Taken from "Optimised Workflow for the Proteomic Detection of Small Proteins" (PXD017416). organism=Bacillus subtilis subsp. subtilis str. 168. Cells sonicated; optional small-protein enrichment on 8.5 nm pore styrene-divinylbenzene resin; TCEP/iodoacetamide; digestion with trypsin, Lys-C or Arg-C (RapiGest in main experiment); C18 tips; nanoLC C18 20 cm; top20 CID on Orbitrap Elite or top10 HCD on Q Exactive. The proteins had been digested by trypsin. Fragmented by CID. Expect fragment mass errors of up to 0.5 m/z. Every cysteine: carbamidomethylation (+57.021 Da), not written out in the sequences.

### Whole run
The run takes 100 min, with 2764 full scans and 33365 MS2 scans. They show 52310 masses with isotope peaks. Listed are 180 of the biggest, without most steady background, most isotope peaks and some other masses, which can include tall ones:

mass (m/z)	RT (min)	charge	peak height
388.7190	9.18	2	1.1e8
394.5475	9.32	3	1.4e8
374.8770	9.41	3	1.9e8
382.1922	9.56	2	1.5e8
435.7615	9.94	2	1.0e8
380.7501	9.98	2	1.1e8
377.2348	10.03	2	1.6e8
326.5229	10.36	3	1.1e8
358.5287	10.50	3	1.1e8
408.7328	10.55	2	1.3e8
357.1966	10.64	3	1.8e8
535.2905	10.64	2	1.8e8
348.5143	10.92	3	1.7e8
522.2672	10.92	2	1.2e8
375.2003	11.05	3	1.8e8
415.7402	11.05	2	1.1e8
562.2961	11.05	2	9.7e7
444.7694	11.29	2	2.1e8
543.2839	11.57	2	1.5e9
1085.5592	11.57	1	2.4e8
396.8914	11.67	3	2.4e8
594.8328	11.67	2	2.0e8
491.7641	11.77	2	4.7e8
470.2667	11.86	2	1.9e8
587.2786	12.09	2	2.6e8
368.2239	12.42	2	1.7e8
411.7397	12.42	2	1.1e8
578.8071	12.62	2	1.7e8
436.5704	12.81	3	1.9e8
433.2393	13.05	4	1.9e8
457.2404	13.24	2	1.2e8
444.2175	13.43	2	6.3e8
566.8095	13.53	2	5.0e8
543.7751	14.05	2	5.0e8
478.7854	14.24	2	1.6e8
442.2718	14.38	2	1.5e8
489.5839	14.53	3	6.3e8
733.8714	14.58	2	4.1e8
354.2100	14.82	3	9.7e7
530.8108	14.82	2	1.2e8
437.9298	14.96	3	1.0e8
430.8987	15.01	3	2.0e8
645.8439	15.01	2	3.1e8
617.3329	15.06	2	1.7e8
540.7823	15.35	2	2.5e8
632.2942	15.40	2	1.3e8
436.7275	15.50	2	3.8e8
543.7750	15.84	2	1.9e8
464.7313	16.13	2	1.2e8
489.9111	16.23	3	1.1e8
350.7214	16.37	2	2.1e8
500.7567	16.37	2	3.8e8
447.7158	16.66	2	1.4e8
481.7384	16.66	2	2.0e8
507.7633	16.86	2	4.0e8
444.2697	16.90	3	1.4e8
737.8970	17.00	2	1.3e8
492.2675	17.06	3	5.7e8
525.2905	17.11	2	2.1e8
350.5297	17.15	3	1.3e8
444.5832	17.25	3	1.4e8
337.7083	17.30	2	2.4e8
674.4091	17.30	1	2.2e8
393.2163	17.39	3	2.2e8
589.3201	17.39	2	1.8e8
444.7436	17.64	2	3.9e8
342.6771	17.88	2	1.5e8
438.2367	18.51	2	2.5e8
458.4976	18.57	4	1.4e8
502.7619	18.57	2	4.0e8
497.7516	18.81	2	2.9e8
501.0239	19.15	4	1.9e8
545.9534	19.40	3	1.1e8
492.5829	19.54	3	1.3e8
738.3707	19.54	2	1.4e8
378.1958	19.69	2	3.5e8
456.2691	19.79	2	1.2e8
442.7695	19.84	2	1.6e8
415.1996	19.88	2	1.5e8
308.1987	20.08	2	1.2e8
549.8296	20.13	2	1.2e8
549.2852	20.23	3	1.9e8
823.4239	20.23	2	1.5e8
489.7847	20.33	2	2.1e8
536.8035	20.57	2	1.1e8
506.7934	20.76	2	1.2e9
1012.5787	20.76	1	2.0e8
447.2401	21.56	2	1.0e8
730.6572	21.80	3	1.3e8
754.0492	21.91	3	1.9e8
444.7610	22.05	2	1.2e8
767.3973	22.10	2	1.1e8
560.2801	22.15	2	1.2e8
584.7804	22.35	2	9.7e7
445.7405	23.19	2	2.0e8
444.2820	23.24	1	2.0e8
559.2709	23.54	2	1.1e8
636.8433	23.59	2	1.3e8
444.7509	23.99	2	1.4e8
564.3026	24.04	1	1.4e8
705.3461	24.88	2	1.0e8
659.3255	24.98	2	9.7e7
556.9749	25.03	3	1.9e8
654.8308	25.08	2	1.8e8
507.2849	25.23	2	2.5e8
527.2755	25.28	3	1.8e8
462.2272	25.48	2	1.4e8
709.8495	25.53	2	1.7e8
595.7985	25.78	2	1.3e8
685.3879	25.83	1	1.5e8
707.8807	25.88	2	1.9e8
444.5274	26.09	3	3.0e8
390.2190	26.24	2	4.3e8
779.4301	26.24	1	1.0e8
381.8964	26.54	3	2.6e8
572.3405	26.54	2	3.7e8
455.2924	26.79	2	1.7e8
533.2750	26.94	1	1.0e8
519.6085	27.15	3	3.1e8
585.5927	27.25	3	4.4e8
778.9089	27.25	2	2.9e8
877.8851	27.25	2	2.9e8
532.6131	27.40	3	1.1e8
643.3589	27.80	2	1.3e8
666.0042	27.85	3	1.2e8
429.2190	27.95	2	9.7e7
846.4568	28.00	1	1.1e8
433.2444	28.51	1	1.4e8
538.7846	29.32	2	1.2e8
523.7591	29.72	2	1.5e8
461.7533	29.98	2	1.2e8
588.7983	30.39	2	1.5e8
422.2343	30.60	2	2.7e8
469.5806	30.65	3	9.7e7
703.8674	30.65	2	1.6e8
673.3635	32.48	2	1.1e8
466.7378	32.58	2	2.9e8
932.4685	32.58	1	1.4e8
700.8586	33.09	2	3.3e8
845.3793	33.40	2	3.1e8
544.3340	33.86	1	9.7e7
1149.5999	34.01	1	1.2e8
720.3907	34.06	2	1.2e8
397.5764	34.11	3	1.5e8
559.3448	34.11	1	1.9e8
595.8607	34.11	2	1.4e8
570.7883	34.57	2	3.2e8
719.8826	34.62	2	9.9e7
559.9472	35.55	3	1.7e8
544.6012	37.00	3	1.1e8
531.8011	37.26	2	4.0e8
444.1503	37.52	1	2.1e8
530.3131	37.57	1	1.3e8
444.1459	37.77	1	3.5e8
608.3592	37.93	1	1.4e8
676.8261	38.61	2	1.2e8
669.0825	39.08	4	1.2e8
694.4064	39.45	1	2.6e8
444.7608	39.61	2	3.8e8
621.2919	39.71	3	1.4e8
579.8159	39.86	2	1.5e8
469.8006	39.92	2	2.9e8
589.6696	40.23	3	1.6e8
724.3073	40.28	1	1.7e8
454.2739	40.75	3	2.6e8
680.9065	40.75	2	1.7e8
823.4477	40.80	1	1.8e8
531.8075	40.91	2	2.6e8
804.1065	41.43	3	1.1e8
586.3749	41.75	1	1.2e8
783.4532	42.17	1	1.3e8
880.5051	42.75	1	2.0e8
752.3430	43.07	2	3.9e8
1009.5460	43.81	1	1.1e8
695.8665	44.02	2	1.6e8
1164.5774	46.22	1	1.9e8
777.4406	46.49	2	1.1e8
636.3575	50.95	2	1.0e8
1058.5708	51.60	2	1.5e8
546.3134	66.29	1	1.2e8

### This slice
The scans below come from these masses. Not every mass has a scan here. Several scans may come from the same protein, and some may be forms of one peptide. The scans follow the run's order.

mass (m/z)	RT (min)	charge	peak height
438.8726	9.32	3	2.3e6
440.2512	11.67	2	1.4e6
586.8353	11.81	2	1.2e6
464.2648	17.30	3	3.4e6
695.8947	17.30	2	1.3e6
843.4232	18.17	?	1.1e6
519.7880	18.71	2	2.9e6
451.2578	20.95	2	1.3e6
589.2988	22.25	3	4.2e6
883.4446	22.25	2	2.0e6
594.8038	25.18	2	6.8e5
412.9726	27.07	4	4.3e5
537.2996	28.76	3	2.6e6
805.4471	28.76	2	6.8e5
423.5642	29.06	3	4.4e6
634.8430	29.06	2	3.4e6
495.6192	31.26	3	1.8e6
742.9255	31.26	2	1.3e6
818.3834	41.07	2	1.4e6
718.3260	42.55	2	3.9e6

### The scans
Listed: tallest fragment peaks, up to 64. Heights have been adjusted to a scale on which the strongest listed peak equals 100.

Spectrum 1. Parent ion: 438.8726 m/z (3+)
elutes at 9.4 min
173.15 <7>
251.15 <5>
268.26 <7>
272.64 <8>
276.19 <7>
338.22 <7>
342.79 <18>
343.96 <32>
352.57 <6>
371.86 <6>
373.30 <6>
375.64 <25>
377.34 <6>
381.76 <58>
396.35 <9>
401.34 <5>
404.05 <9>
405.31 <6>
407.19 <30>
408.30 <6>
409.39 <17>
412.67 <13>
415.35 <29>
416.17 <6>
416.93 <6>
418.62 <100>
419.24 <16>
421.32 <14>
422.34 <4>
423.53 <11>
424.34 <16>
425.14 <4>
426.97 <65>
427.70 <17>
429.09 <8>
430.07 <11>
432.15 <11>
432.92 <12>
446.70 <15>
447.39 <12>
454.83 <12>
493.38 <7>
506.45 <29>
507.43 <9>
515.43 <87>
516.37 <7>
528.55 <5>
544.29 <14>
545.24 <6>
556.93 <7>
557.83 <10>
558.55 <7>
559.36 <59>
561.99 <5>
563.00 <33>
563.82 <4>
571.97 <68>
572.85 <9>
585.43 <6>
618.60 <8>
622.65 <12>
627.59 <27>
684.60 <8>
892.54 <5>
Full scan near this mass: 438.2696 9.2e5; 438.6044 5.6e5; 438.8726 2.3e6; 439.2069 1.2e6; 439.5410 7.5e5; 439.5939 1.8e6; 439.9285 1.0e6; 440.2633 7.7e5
Annotation:
ion	m/z
b2	173.15
b3-H2O	268.26
y4^2+	272.64
y2	276.19
y8^3+	343.96
y5^2+	352.57
y9^3+	381.76
y6^2+	396.35
b4-H2O	405.31
y3	407.19
y3 isotope	408.30
y10^3+	415.35
precursor-H2O^3+	432.92
y7^2+	446.70
b8^2+	454.83
y8^2+	515.43
y4	544.29
y4 isotope	545.24
y9^2+	571.97
y10^2+	622.65
y7	892.54
Call: ATLHTSCHMTR - 99%
Protein: Lactate utilization protein A (lutA, O07020)

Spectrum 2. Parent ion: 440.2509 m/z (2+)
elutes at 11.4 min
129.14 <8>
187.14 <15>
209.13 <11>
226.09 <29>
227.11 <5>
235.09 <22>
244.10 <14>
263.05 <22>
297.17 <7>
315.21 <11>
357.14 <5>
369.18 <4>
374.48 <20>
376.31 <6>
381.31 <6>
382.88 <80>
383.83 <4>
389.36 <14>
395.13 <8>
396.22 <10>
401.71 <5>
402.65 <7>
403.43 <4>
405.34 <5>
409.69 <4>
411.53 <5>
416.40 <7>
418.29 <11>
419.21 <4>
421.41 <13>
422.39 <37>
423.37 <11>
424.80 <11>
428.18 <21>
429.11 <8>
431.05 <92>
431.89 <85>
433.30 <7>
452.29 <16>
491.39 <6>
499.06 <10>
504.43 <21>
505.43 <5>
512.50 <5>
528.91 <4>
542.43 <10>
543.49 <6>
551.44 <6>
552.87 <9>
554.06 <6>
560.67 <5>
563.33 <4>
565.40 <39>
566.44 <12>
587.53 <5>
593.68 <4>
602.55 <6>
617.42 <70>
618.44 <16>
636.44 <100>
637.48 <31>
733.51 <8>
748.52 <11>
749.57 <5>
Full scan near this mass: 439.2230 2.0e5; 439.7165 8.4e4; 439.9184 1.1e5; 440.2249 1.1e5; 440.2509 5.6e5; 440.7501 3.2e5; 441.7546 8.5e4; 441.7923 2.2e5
Annotation:
ion	m/z
y1-H2O	129.14
b2-H2O	226.09
b2	244.10
b3-H2O	297.17
b3	315.21
y3	381.31
y7^2+	382.88
b4	428.18
b4 isotope	429.11
precursor-H2O^2+	431.05
y4	452.29
y5	565.40
y5 isotope	566.44
y6	636.44
y6 isotope	637.48
b7	733.51
Call: DKALAYAK - 99%
Protein: Ketol-acid reductoisomerase (NADP(+)) (ilvC, P37253)

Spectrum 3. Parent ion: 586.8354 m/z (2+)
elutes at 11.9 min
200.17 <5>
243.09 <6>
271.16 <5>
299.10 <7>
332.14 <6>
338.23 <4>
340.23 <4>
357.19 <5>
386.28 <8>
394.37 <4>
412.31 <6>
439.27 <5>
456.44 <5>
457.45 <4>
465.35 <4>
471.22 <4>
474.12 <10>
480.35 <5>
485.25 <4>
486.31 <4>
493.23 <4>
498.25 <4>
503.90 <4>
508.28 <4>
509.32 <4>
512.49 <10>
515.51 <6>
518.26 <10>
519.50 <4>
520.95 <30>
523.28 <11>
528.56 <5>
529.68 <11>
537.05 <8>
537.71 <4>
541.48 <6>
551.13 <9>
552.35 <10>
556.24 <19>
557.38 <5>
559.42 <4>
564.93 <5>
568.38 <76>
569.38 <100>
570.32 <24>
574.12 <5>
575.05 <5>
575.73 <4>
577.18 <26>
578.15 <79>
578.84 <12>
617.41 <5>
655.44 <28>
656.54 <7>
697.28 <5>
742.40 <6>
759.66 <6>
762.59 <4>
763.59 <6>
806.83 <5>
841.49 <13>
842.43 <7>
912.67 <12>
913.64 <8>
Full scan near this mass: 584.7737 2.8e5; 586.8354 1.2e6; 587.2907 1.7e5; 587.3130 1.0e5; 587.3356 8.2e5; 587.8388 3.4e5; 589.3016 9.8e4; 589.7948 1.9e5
Annotation:
ion	m/z
y2-H2O	243.09
y3	332.14
b3	386.28
b4-H2O	439.27
y5	518.26
b10^2+	520.95
y10^2+	523.28
b5	556.24
b5 isotope	557.38
precursor-H2O^2+	578.15
y6	617.41
b6	655.44
b6 isotope	656.54
b7	742.40
b8	841.49
b8 isotope	842.43
b9	912.67
b9 isotope	913.64
Call: KKEAVVSVAQN - 99%
Protein: Ketol-acid reductoisomerase (NADP(+)) (ilvC, P37253)

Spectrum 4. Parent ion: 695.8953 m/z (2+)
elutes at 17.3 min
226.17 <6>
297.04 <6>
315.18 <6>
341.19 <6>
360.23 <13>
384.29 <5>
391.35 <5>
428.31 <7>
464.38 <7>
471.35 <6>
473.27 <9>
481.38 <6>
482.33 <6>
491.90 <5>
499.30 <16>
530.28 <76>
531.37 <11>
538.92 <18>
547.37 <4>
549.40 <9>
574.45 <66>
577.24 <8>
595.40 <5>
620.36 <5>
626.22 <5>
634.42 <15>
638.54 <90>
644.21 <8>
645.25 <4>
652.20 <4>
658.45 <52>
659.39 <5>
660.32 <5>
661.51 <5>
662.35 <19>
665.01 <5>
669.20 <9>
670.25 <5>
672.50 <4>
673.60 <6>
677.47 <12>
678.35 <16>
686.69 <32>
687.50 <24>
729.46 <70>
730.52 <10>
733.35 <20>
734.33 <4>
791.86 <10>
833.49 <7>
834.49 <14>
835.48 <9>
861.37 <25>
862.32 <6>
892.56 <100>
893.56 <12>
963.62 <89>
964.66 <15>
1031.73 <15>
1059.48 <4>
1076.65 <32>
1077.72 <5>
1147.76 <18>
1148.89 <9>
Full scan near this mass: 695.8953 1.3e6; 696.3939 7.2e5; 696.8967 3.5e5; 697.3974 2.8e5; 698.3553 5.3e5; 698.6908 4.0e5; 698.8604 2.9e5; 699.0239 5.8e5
Against scan 2, this peptide measures about 511.29 Da heavier. The peaks in common include that scan's b3, b4 and b7. Shifted by that mass, divided by the ion's charge: scan 2's y3 to 892.56 (y9 here), y4 to 963.62 (y10 here), y5 to 1076.65 (y11 here), y6 to 1147.76 (y12 here), y7^2+ to 638.54 (y13^2+ here).
Annotation:
ion	m/z
b2-H2O	226.17
b3	315.18
y4	360.23
b4	428.31
a5	471.35
y5	473.27
b5-H2O	481.38
b5	499.30
y6	530.28
y6 isotope	531.37
y11^2+	538.92
y12^2+	574.45
a6	634.42
y13^2+	638.54
y7	658.45
y7 isotope	659.39
b6	662.35
precursor-H2O^2+	686.69
y8	729.46
y8 isotope	730.52
b7	733.35
b7 isotope	734.33
a8	833.49
b8	861.37
b8 isotope	862.32
y9	892.56
y9 isotope	893.56
y10	963.62
y10 isotope	964.66
b10	1031.73
y11	1076.65
y11 isotope	1077.72
y12	1147.76
y12 isotope	1148.89
Call: DKALAYAKGIGGAR - 99%
Protein: Ketol-acid reductoisomerase (NADP(+)) (ilvC, P37253)

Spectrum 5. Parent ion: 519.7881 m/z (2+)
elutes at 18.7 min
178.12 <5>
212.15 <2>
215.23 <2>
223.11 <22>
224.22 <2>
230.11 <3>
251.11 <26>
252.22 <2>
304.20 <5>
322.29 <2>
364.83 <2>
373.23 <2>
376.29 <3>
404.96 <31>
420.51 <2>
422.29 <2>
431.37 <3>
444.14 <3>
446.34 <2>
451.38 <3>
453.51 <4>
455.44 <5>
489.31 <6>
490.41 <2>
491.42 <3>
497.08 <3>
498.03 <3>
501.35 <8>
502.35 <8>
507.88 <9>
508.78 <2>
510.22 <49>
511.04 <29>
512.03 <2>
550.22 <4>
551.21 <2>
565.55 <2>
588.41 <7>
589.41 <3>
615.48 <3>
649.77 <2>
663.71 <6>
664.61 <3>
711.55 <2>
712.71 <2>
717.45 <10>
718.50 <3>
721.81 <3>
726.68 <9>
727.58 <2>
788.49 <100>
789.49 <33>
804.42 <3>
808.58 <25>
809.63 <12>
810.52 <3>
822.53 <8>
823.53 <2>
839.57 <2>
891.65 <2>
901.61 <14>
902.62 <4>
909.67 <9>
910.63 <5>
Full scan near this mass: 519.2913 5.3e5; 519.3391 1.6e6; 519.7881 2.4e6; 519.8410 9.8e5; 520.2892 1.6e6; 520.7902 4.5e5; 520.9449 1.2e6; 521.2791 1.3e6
Annotation:
ion	m/z
a2	223.11
b2	251.11
b3-H2O	304.20
b3	322.29
y3	376.29
y4	489.31
y4 isotope	490.41
y5	588.41
y5 isotope	589.41
y6	717.45
y6 isotope	718.50
y7	788.49
y7 isotope	789.49
y8	901.61
y8 isotope	902.62
Call: HIAEVLNSR - 99%
Protein: Lactate utilization protein A (lutA, O07020)

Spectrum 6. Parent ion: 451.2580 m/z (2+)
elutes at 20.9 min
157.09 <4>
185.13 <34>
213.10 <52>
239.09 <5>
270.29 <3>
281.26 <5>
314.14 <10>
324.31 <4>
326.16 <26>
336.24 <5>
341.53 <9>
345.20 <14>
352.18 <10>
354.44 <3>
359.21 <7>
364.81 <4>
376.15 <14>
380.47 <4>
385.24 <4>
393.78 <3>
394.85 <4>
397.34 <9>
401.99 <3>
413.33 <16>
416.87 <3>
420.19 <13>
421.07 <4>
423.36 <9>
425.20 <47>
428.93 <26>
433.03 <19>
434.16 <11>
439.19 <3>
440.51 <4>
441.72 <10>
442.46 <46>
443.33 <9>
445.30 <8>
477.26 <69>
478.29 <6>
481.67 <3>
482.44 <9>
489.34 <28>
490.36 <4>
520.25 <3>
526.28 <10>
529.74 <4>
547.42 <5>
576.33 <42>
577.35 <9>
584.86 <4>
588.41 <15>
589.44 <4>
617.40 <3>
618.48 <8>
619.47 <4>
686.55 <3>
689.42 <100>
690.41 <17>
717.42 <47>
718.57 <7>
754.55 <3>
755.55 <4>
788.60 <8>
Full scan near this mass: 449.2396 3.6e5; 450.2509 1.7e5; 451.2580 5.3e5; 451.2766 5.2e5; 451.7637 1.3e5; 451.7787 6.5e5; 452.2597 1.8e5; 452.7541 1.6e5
Relative to scan 5, this peptide measures about 137.06 Da lighter. Recurring here: that scan's y3, y4, y5 and y6. Shifted by that mass: scan 5's b3 to 185.13 (b2 here).
Annotation:
ion	m/z
b2	185.13
b3	314.14
y3	376.15
b4	413.33
precursor-H2O^2+	442.46
y4	489.34
y4 isotope	490.36
b5	526.28
y5	588.41
y5 isotope	589.44
y6	717.42
y6 isotope	718.57
Call: IAEVLNSR - 98%
Protein: Lactate utilization protein A (lutA, O07020)

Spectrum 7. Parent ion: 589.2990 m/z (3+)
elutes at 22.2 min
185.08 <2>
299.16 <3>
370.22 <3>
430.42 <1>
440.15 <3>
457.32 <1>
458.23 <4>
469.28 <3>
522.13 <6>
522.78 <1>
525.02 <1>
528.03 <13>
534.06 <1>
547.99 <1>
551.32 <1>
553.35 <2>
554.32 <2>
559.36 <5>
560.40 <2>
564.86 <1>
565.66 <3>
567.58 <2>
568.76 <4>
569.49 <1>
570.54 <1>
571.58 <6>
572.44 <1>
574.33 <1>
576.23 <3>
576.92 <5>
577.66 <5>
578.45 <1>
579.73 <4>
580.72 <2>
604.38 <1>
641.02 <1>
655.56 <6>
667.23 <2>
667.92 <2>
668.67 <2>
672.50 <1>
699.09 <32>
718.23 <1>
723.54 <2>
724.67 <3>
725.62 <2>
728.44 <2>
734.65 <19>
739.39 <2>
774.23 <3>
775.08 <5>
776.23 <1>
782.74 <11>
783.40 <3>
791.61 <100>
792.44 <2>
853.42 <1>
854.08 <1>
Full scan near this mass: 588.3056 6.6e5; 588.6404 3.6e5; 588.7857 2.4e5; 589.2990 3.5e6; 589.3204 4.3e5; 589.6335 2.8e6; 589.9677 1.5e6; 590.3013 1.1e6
Annotation:
ion	m/z
b2	185.08
b3	299.16
b4	370.22
b5-NH3	440.15
y8^2+	469.28
y14^3+	528.03
y5	559.36
y5 isotope	560.40
y12^2+	699.09
y13^2+	734.65
y14-H2O^2+ or y14-NH3^2+	782.74
y14^2+	791.61
Call: AINASENEHQIEVVGR - 99%
Protein: Ketol-acid reductoisomerase (NADP(+)) (ilvC, P37253)

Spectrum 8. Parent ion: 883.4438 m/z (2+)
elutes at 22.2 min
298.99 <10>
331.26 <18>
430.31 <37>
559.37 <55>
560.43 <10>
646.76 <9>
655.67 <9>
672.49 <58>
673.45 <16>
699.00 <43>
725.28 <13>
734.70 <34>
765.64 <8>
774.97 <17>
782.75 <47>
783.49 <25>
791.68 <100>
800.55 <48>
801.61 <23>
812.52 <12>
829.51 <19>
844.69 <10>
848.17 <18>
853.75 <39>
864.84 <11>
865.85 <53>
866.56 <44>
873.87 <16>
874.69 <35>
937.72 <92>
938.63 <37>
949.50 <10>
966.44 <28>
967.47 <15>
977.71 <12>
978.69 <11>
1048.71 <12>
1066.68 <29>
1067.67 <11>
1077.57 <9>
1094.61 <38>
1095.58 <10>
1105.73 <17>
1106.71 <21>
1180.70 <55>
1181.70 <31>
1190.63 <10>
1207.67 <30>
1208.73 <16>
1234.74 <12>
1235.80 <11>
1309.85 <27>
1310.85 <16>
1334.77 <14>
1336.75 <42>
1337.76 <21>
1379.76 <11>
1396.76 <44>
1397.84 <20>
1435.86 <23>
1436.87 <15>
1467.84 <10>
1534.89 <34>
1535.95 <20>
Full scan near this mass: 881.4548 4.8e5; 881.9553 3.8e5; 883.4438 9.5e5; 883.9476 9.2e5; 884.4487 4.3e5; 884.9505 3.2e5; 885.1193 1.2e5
The same neutral mass as scan 7, in a different charge state and at about the same time. Recurring here: that scan's y5, y12^2+, y13^2+ and y14^2+.
Annotation:
ion	m/z
y3	331.26
y4	430.31
y5	559.37
y5 isotope	560.43
y11^2+	655.67
y6	672.49
y6 isotope	673.45
y12^2+	699.00
y13^2+	734.70
y7-NH3	783.49
y14^2+	791.68
y7	800.55
y7 isotope	801.61
b8-NH3	812.52
b8	829.51
y15^2+	848.17
precursor-H2O^2+	874.69
y8	937.72
y8 isotope	938.63
b9-NH3	949.50
b9	966.44
b9 isotope	967.47
y9-H2O	1048.71
y9	1066.68
y9 isotope	1067.67
b10-NH3	1077.57
b10	1094.61
b10 isotope	1095.58
y10	1180.70
y10 isotope	1181.70
b11-NH3	1190.63
b11	1207.67
b11 isotope	1208.73
y11	1309.85
y11 isotope	1310.85
b12	1336.75
b12 isotope	1337.76
y12-NH3	1379.76
y12	1396.76
y12 isotope	1397.84
b13	1435.86
b13 isotope	1436.87
y13	1467.84
b14	1534.89
b14 isotope	1535.95
Call: AINASENEHQIEVVGR - 99%
Protein: Ketol-acid reductoisomerase (NADP(+)) (ilvC, P37253)

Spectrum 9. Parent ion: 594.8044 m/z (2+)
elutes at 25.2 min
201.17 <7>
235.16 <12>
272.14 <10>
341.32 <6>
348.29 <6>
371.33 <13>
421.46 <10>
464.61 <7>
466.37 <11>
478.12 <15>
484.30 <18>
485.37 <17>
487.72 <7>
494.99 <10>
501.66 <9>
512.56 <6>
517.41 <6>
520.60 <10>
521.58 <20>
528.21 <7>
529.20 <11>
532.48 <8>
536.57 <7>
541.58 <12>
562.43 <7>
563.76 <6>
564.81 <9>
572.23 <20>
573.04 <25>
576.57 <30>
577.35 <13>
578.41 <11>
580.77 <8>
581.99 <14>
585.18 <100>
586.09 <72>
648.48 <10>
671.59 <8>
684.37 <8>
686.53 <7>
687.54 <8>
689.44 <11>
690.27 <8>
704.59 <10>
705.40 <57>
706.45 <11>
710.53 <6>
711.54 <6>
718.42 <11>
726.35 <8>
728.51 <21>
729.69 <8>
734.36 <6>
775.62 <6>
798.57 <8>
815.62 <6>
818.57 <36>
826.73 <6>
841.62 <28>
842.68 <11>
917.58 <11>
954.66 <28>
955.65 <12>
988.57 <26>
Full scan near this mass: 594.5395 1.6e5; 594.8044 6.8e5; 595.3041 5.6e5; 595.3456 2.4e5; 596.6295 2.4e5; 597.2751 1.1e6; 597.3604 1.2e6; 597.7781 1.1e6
Annotation:
ion	m/z
b2	201.17
b3	272.14
y3	341.32
b4	371.33
b5-H2O	466.37
b5	484.30
y10^2+	494.99
b6	541.58
y6	648.48
b7-H2O	686.53
b7	704.59
y7	705.40
y7 isotope	706.45
y8	818.57
y9	917.58
y10	988.57
Call: TVAVIGYGSQGH - 99%
Protein: Ketol-acid reductoisomerase (NADP(+)) (ilvC, P37253)

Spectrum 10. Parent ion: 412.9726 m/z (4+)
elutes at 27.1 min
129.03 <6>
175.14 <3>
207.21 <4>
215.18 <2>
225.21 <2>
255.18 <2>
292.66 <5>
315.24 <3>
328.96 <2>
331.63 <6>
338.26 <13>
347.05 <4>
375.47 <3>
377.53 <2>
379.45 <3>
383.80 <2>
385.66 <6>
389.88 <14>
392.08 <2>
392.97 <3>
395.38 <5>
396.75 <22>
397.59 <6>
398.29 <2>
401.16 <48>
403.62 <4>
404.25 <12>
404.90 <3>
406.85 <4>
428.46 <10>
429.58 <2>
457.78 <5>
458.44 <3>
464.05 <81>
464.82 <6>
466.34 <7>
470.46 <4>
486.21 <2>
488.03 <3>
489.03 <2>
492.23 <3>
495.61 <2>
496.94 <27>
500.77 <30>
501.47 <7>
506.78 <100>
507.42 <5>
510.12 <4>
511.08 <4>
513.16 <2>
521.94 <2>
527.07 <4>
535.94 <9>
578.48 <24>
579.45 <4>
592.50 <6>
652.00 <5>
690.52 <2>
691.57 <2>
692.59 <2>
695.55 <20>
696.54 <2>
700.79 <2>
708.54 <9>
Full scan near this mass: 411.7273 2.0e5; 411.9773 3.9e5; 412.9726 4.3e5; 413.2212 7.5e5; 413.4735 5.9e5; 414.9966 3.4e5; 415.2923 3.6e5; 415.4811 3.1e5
Annotation:
ion	m/z
y1	175.14
y2	338.26
y6^2+	428.46
y10^3+	464.05
y7^2+	496.94
y11-H2O^3+	500.77
y11^3+	506.78
b8^2+	535.94
y8^2+	578.48
b9^2+	592.50
y9^2+	652.00
y10^2+	695.55
Call: MKSFYHYLLKYR - 99%
Protein: UPF0346 protein YozE (yozE, O31864)

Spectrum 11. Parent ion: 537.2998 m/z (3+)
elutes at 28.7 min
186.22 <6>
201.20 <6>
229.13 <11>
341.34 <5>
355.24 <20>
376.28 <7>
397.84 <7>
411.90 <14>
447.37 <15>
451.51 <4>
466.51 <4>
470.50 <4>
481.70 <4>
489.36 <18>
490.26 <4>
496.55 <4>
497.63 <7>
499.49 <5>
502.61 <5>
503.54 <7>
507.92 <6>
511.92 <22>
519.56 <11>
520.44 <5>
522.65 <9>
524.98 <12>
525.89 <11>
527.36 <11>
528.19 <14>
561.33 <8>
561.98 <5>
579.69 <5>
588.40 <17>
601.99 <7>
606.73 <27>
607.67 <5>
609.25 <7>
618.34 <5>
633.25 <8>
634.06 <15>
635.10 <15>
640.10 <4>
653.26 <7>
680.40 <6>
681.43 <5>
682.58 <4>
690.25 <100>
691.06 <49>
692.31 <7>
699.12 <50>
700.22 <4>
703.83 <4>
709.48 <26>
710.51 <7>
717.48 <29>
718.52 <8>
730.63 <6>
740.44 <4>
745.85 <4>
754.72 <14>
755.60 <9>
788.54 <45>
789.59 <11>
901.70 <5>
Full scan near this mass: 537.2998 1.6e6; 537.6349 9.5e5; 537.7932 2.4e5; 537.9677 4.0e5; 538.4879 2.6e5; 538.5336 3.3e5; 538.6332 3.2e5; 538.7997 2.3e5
Against scan 5, this peptide measures about 571.32 Da heavier. The peaks in common include that scan's y3, y4, y5, y6, y7 and y8.
Annotation:
ion	m/z
a2	186.22
b6^2+	355.24
y3	376.28
b7^2+	411.90
b8^2+	447.37
y8^2+	451.51
y4	489.36
y4 isotope	490.26
b9^2+	511.92
b10^2+	561.33
y5	588.40
y12-H2O^2+	690.25
y12^2+	699.12
b6	709.48
b6 isotope	710.51
y6	717.48
y7	788.54
y7 isotope	789.59
y8	901.70
Call: NVKVMHIAEVLNSR - 99%
Protein: Lactate utilization protein A (lutA, O07020)

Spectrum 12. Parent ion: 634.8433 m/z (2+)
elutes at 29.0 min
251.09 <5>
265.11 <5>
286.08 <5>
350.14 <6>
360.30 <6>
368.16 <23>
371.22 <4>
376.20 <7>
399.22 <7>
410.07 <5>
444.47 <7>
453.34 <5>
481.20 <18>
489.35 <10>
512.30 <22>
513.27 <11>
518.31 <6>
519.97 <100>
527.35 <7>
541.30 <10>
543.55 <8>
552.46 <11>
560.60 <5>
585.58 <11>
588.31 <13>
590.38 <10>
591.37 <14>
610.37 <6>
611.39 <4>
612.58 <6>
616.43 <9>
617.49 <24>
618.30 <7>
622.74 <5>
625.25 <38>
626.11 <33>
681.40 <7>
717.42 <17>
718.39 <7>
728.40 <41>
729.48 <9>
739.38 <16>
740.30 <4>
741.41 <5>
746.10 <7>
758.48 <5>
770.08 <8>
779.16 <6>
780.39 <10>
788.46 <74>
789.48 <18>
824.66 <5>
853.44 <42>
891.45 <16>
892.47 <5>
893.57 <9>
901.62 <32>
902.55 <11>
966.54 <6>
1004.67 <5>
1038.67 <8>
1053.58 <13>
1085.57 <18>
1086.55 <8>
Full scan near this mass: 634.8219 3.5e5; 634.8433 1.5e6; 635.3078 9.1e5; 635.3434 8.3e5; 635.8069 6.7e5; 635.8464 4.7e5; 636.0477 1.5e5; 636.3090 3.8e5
Relative to scan 5, the neutral mass is about 230.11 Da heavier. The peaks in common include scan 5's y3, y4, y5, y6, y7 and y8. Moved by the same mass: that scan's b2 to 481.20 (b4 here), b3 to 552.46 (b5 here).
Annotation:
ion	m/z
b3-H2O	350.14
b3	368.16
y3	376.20
a4	453.34
b4	481.20
y4	489.35
y9^2+	519.97
b5	552.46
y10^2+	585.58
y5	588.31
b6	681.40
y6	717.42
y6 isotope	718.39
b7	780.39
y7	788.46
y7 isotope	789.48
b8	893.57
y8	901.62
y8 isotope	902.55
y9	1038.67
Call: VMHIAEVLNSR - 99%
Protein: Lactate utilization protein A (lutA, O07020)

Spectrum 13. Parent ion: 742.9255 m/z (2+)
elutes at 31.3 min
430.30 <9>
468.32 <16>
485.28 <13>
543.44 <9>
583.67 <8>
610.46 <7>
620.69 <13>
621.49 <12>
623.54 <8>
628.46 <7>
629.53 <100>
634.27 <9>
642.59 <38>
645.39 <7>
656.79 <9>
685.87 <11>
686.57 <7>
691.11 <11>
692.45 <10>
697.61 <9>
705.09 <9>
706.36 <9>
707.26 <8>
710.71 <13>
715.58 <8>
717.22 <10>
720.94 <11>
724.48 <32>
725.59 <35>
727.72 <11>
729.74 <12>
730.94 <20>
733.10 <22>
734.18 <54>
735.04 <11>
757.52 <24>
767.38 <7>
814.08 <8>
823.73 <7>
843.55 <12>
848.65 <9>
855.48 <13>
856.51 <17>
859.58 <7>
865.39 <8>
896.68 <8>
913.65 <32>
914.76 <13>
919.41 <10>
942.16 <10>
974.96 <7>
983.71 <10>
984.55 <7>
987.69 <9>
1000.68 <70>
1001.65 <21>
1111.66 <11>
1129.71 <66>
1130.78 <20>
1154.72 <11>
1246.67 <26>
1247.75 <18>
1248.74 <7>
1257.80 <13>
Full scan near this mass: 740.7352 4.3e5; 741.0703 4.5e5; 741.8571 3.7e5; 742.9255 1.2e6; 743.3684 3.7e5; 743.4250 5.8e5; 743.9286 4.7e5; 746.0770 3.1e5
Annotation:
ion	m/z
y4	430.30
b4-NH3	468.32
b4	485.28
y5	543.44
y12^2+ or b6	629.53
y6	642.59
precursor-H2O^2+	734.18
y7	757.52
b8	843.55
y8	856.51
y9	913.65
y9 isotope	914.76
y10	1000.68
y10 isotope	1001.65
y11-H2O	1111.66
y11	1129.71
y11 isotope	1130.78
b11	1154.72
y12	1257.80
Call: NLKESGVDVIVGVR - 99%
Protein: Ketol-acid reductoisomerase (NADP(+)) (ilvC, P37253)

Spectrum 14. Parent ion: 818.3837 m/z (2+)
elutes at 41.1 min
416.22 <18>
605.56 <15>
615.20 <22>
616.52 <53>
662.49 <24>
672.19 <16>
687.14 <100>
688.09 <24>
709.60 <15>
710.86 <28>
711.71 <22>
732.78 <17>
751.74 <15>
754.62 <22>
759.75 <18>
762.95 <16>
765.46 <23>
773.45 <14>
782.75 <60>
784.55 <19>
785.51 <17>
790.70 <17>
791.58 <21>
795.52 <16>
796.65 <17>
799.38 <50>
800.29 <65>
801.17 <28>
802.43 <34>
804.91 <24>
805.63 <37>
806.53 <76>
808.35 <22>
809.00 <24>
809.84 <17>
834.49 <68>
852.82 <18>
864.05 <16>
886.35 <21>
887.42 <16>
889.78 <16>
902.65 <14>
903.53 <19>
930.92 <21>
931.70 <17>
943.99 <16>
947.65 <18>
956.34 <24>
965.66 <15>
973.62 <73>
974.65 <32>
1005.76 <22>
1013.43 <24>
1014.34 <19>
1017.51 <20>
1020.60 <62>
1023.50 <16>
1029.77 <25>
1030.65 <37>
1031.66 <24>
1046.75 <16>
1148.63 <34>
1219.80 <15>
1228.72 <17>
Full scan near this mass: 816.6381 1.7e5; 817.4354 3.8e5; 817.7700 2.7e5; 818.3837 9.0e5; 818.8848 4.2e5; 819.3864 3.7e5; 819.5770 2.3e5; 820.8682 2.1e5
Annotation:
ion	m/z
y4	416.22
b6	616.52
y6	662.49
b7-H2O	784.55
b7	802.43
y8	834.49
y9	1020.60
y10	1148.63
y11	1219.80
Call: ISDTAQWGDFVSGPR - 75%
Protein: Ketol-acid reductoisomerase (NADP(+)) (ilvC, P37253), if the peptide is right

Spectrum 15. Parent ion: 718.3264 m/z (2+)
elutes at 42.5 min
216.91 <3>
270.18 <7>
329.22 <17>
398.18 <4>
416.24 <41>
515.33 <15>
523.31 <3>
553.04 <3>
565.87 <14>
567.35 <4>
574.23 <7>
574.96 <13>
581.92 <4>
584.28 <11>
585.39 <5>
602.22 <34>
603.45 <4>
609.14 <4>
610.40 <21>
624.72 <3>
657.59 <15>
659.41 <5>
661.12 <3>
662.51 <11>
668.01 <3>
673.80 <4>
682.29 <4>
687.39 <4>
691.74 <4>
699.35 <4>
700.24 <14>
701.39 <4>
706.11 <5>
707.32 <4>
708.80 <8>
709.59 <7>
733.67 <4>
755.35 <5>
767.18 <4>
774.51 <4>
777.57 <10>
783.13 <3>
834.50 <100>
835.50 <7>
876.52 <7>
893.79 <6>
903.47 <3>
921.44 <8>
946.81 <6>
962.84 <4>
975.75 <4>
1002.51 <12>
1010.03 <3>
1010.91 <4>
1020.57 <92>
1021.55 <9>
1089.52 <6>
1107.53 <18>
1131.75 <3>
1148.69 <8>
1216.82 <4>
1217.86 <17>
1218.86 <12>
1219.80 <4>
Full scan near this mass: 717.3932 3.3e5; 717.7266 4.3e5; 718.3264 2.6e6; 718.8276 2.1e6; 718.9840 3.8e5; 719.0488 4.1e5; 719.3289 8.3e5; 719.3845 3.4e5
Annotation:
ion	m/z
b3-H2O	270.18
y3	329.22
y4 or b4	416.24
y5	515.33
y10-H2O^2+	565.87
a5	574.23
y10^2+	574.96
b5-H2O	584.28
b5	602.22
y11^2+	610.40
b6	659.41
y6	662.51
b7	774.51
y7	777.57
y8	834.50
y8 isotope	835.50
b8-H2O	903.47
b8	921.44
b9-H2O or y9-H2O	1002.51
y9	1020.57
y9 isotope	1021.55
b10-H2O	1089.52
b10	1107.53
y10	1148.69
Call: DTAQWGDFVSGPR - 99%
Protein: Ketol-acid reductoisomerase (NADP(+)) (ilvC, P37253)

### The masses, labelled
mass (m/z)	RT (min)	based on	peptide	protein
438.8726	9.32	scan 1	ATLHTSCHMTR	lutA
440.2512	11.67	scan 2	DKALAYAK	ilvC
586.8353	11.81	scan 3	KKEAVVSVAQN	ilvC
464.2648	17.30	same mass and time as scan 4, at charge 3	DKALAYAKGIGGAR	ilvC
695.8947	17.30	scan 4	DKALAYAKGIGGAR	ilvC
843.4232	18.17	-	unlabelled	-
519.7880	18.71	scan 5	HIAEVLNSR	lutA
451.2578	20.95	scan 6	IAEVLNSR	lutA
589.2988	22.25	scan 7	AINASENEHQIEVVGR	ilvC
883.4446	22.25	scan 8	AINASENEHQIEVVGR	ilvC
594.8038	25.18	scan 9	TVAVIGYGSQGH	ilvC
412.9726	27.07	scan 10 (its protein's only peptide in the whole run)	MKSFYHYLLKYR	yozE (rests on one peptide)
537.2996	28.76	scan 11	NVKVMHIAEVLNSR	lutA
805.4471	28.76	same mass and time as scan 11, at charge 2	NVKVMHIAEVLNSR	lutA
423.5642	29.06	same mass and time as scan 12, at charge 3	VMHIAEVLNSR	lutA
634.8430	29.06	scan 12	VMHIAEVLNSR	lutA
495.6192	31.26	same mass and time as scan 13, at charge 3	NLKESGVDVIVGVR	ilvC
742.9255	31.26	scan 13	NLKESGVDVIVGVR	ilvC
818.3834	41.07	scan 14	ISDTAQWGDFVSGPR (uncertain)	ilvC, if the peptide is right
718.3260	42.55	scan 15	DTAQWGDFVSGPR	ilvC

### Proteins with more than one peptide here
- Scans 1, 5, 6, 11 and 12: 5 peptides of Lactate utilization protein A (lutA, O07020). These scans cover residues 131-141 and 225-238 of its 238 residues.
- Scans 2, 3, 4, 7, 8, 9, 13 and 15: 7 peptides of Ketol-acid reductoisomerase (NADP(+)) (ilvC, P37253). These scans cover residues 19-30, 35-48, 162-175, 252-264, 303-318 and 332-342 of its 342 residues. Scan 14 may belong here too.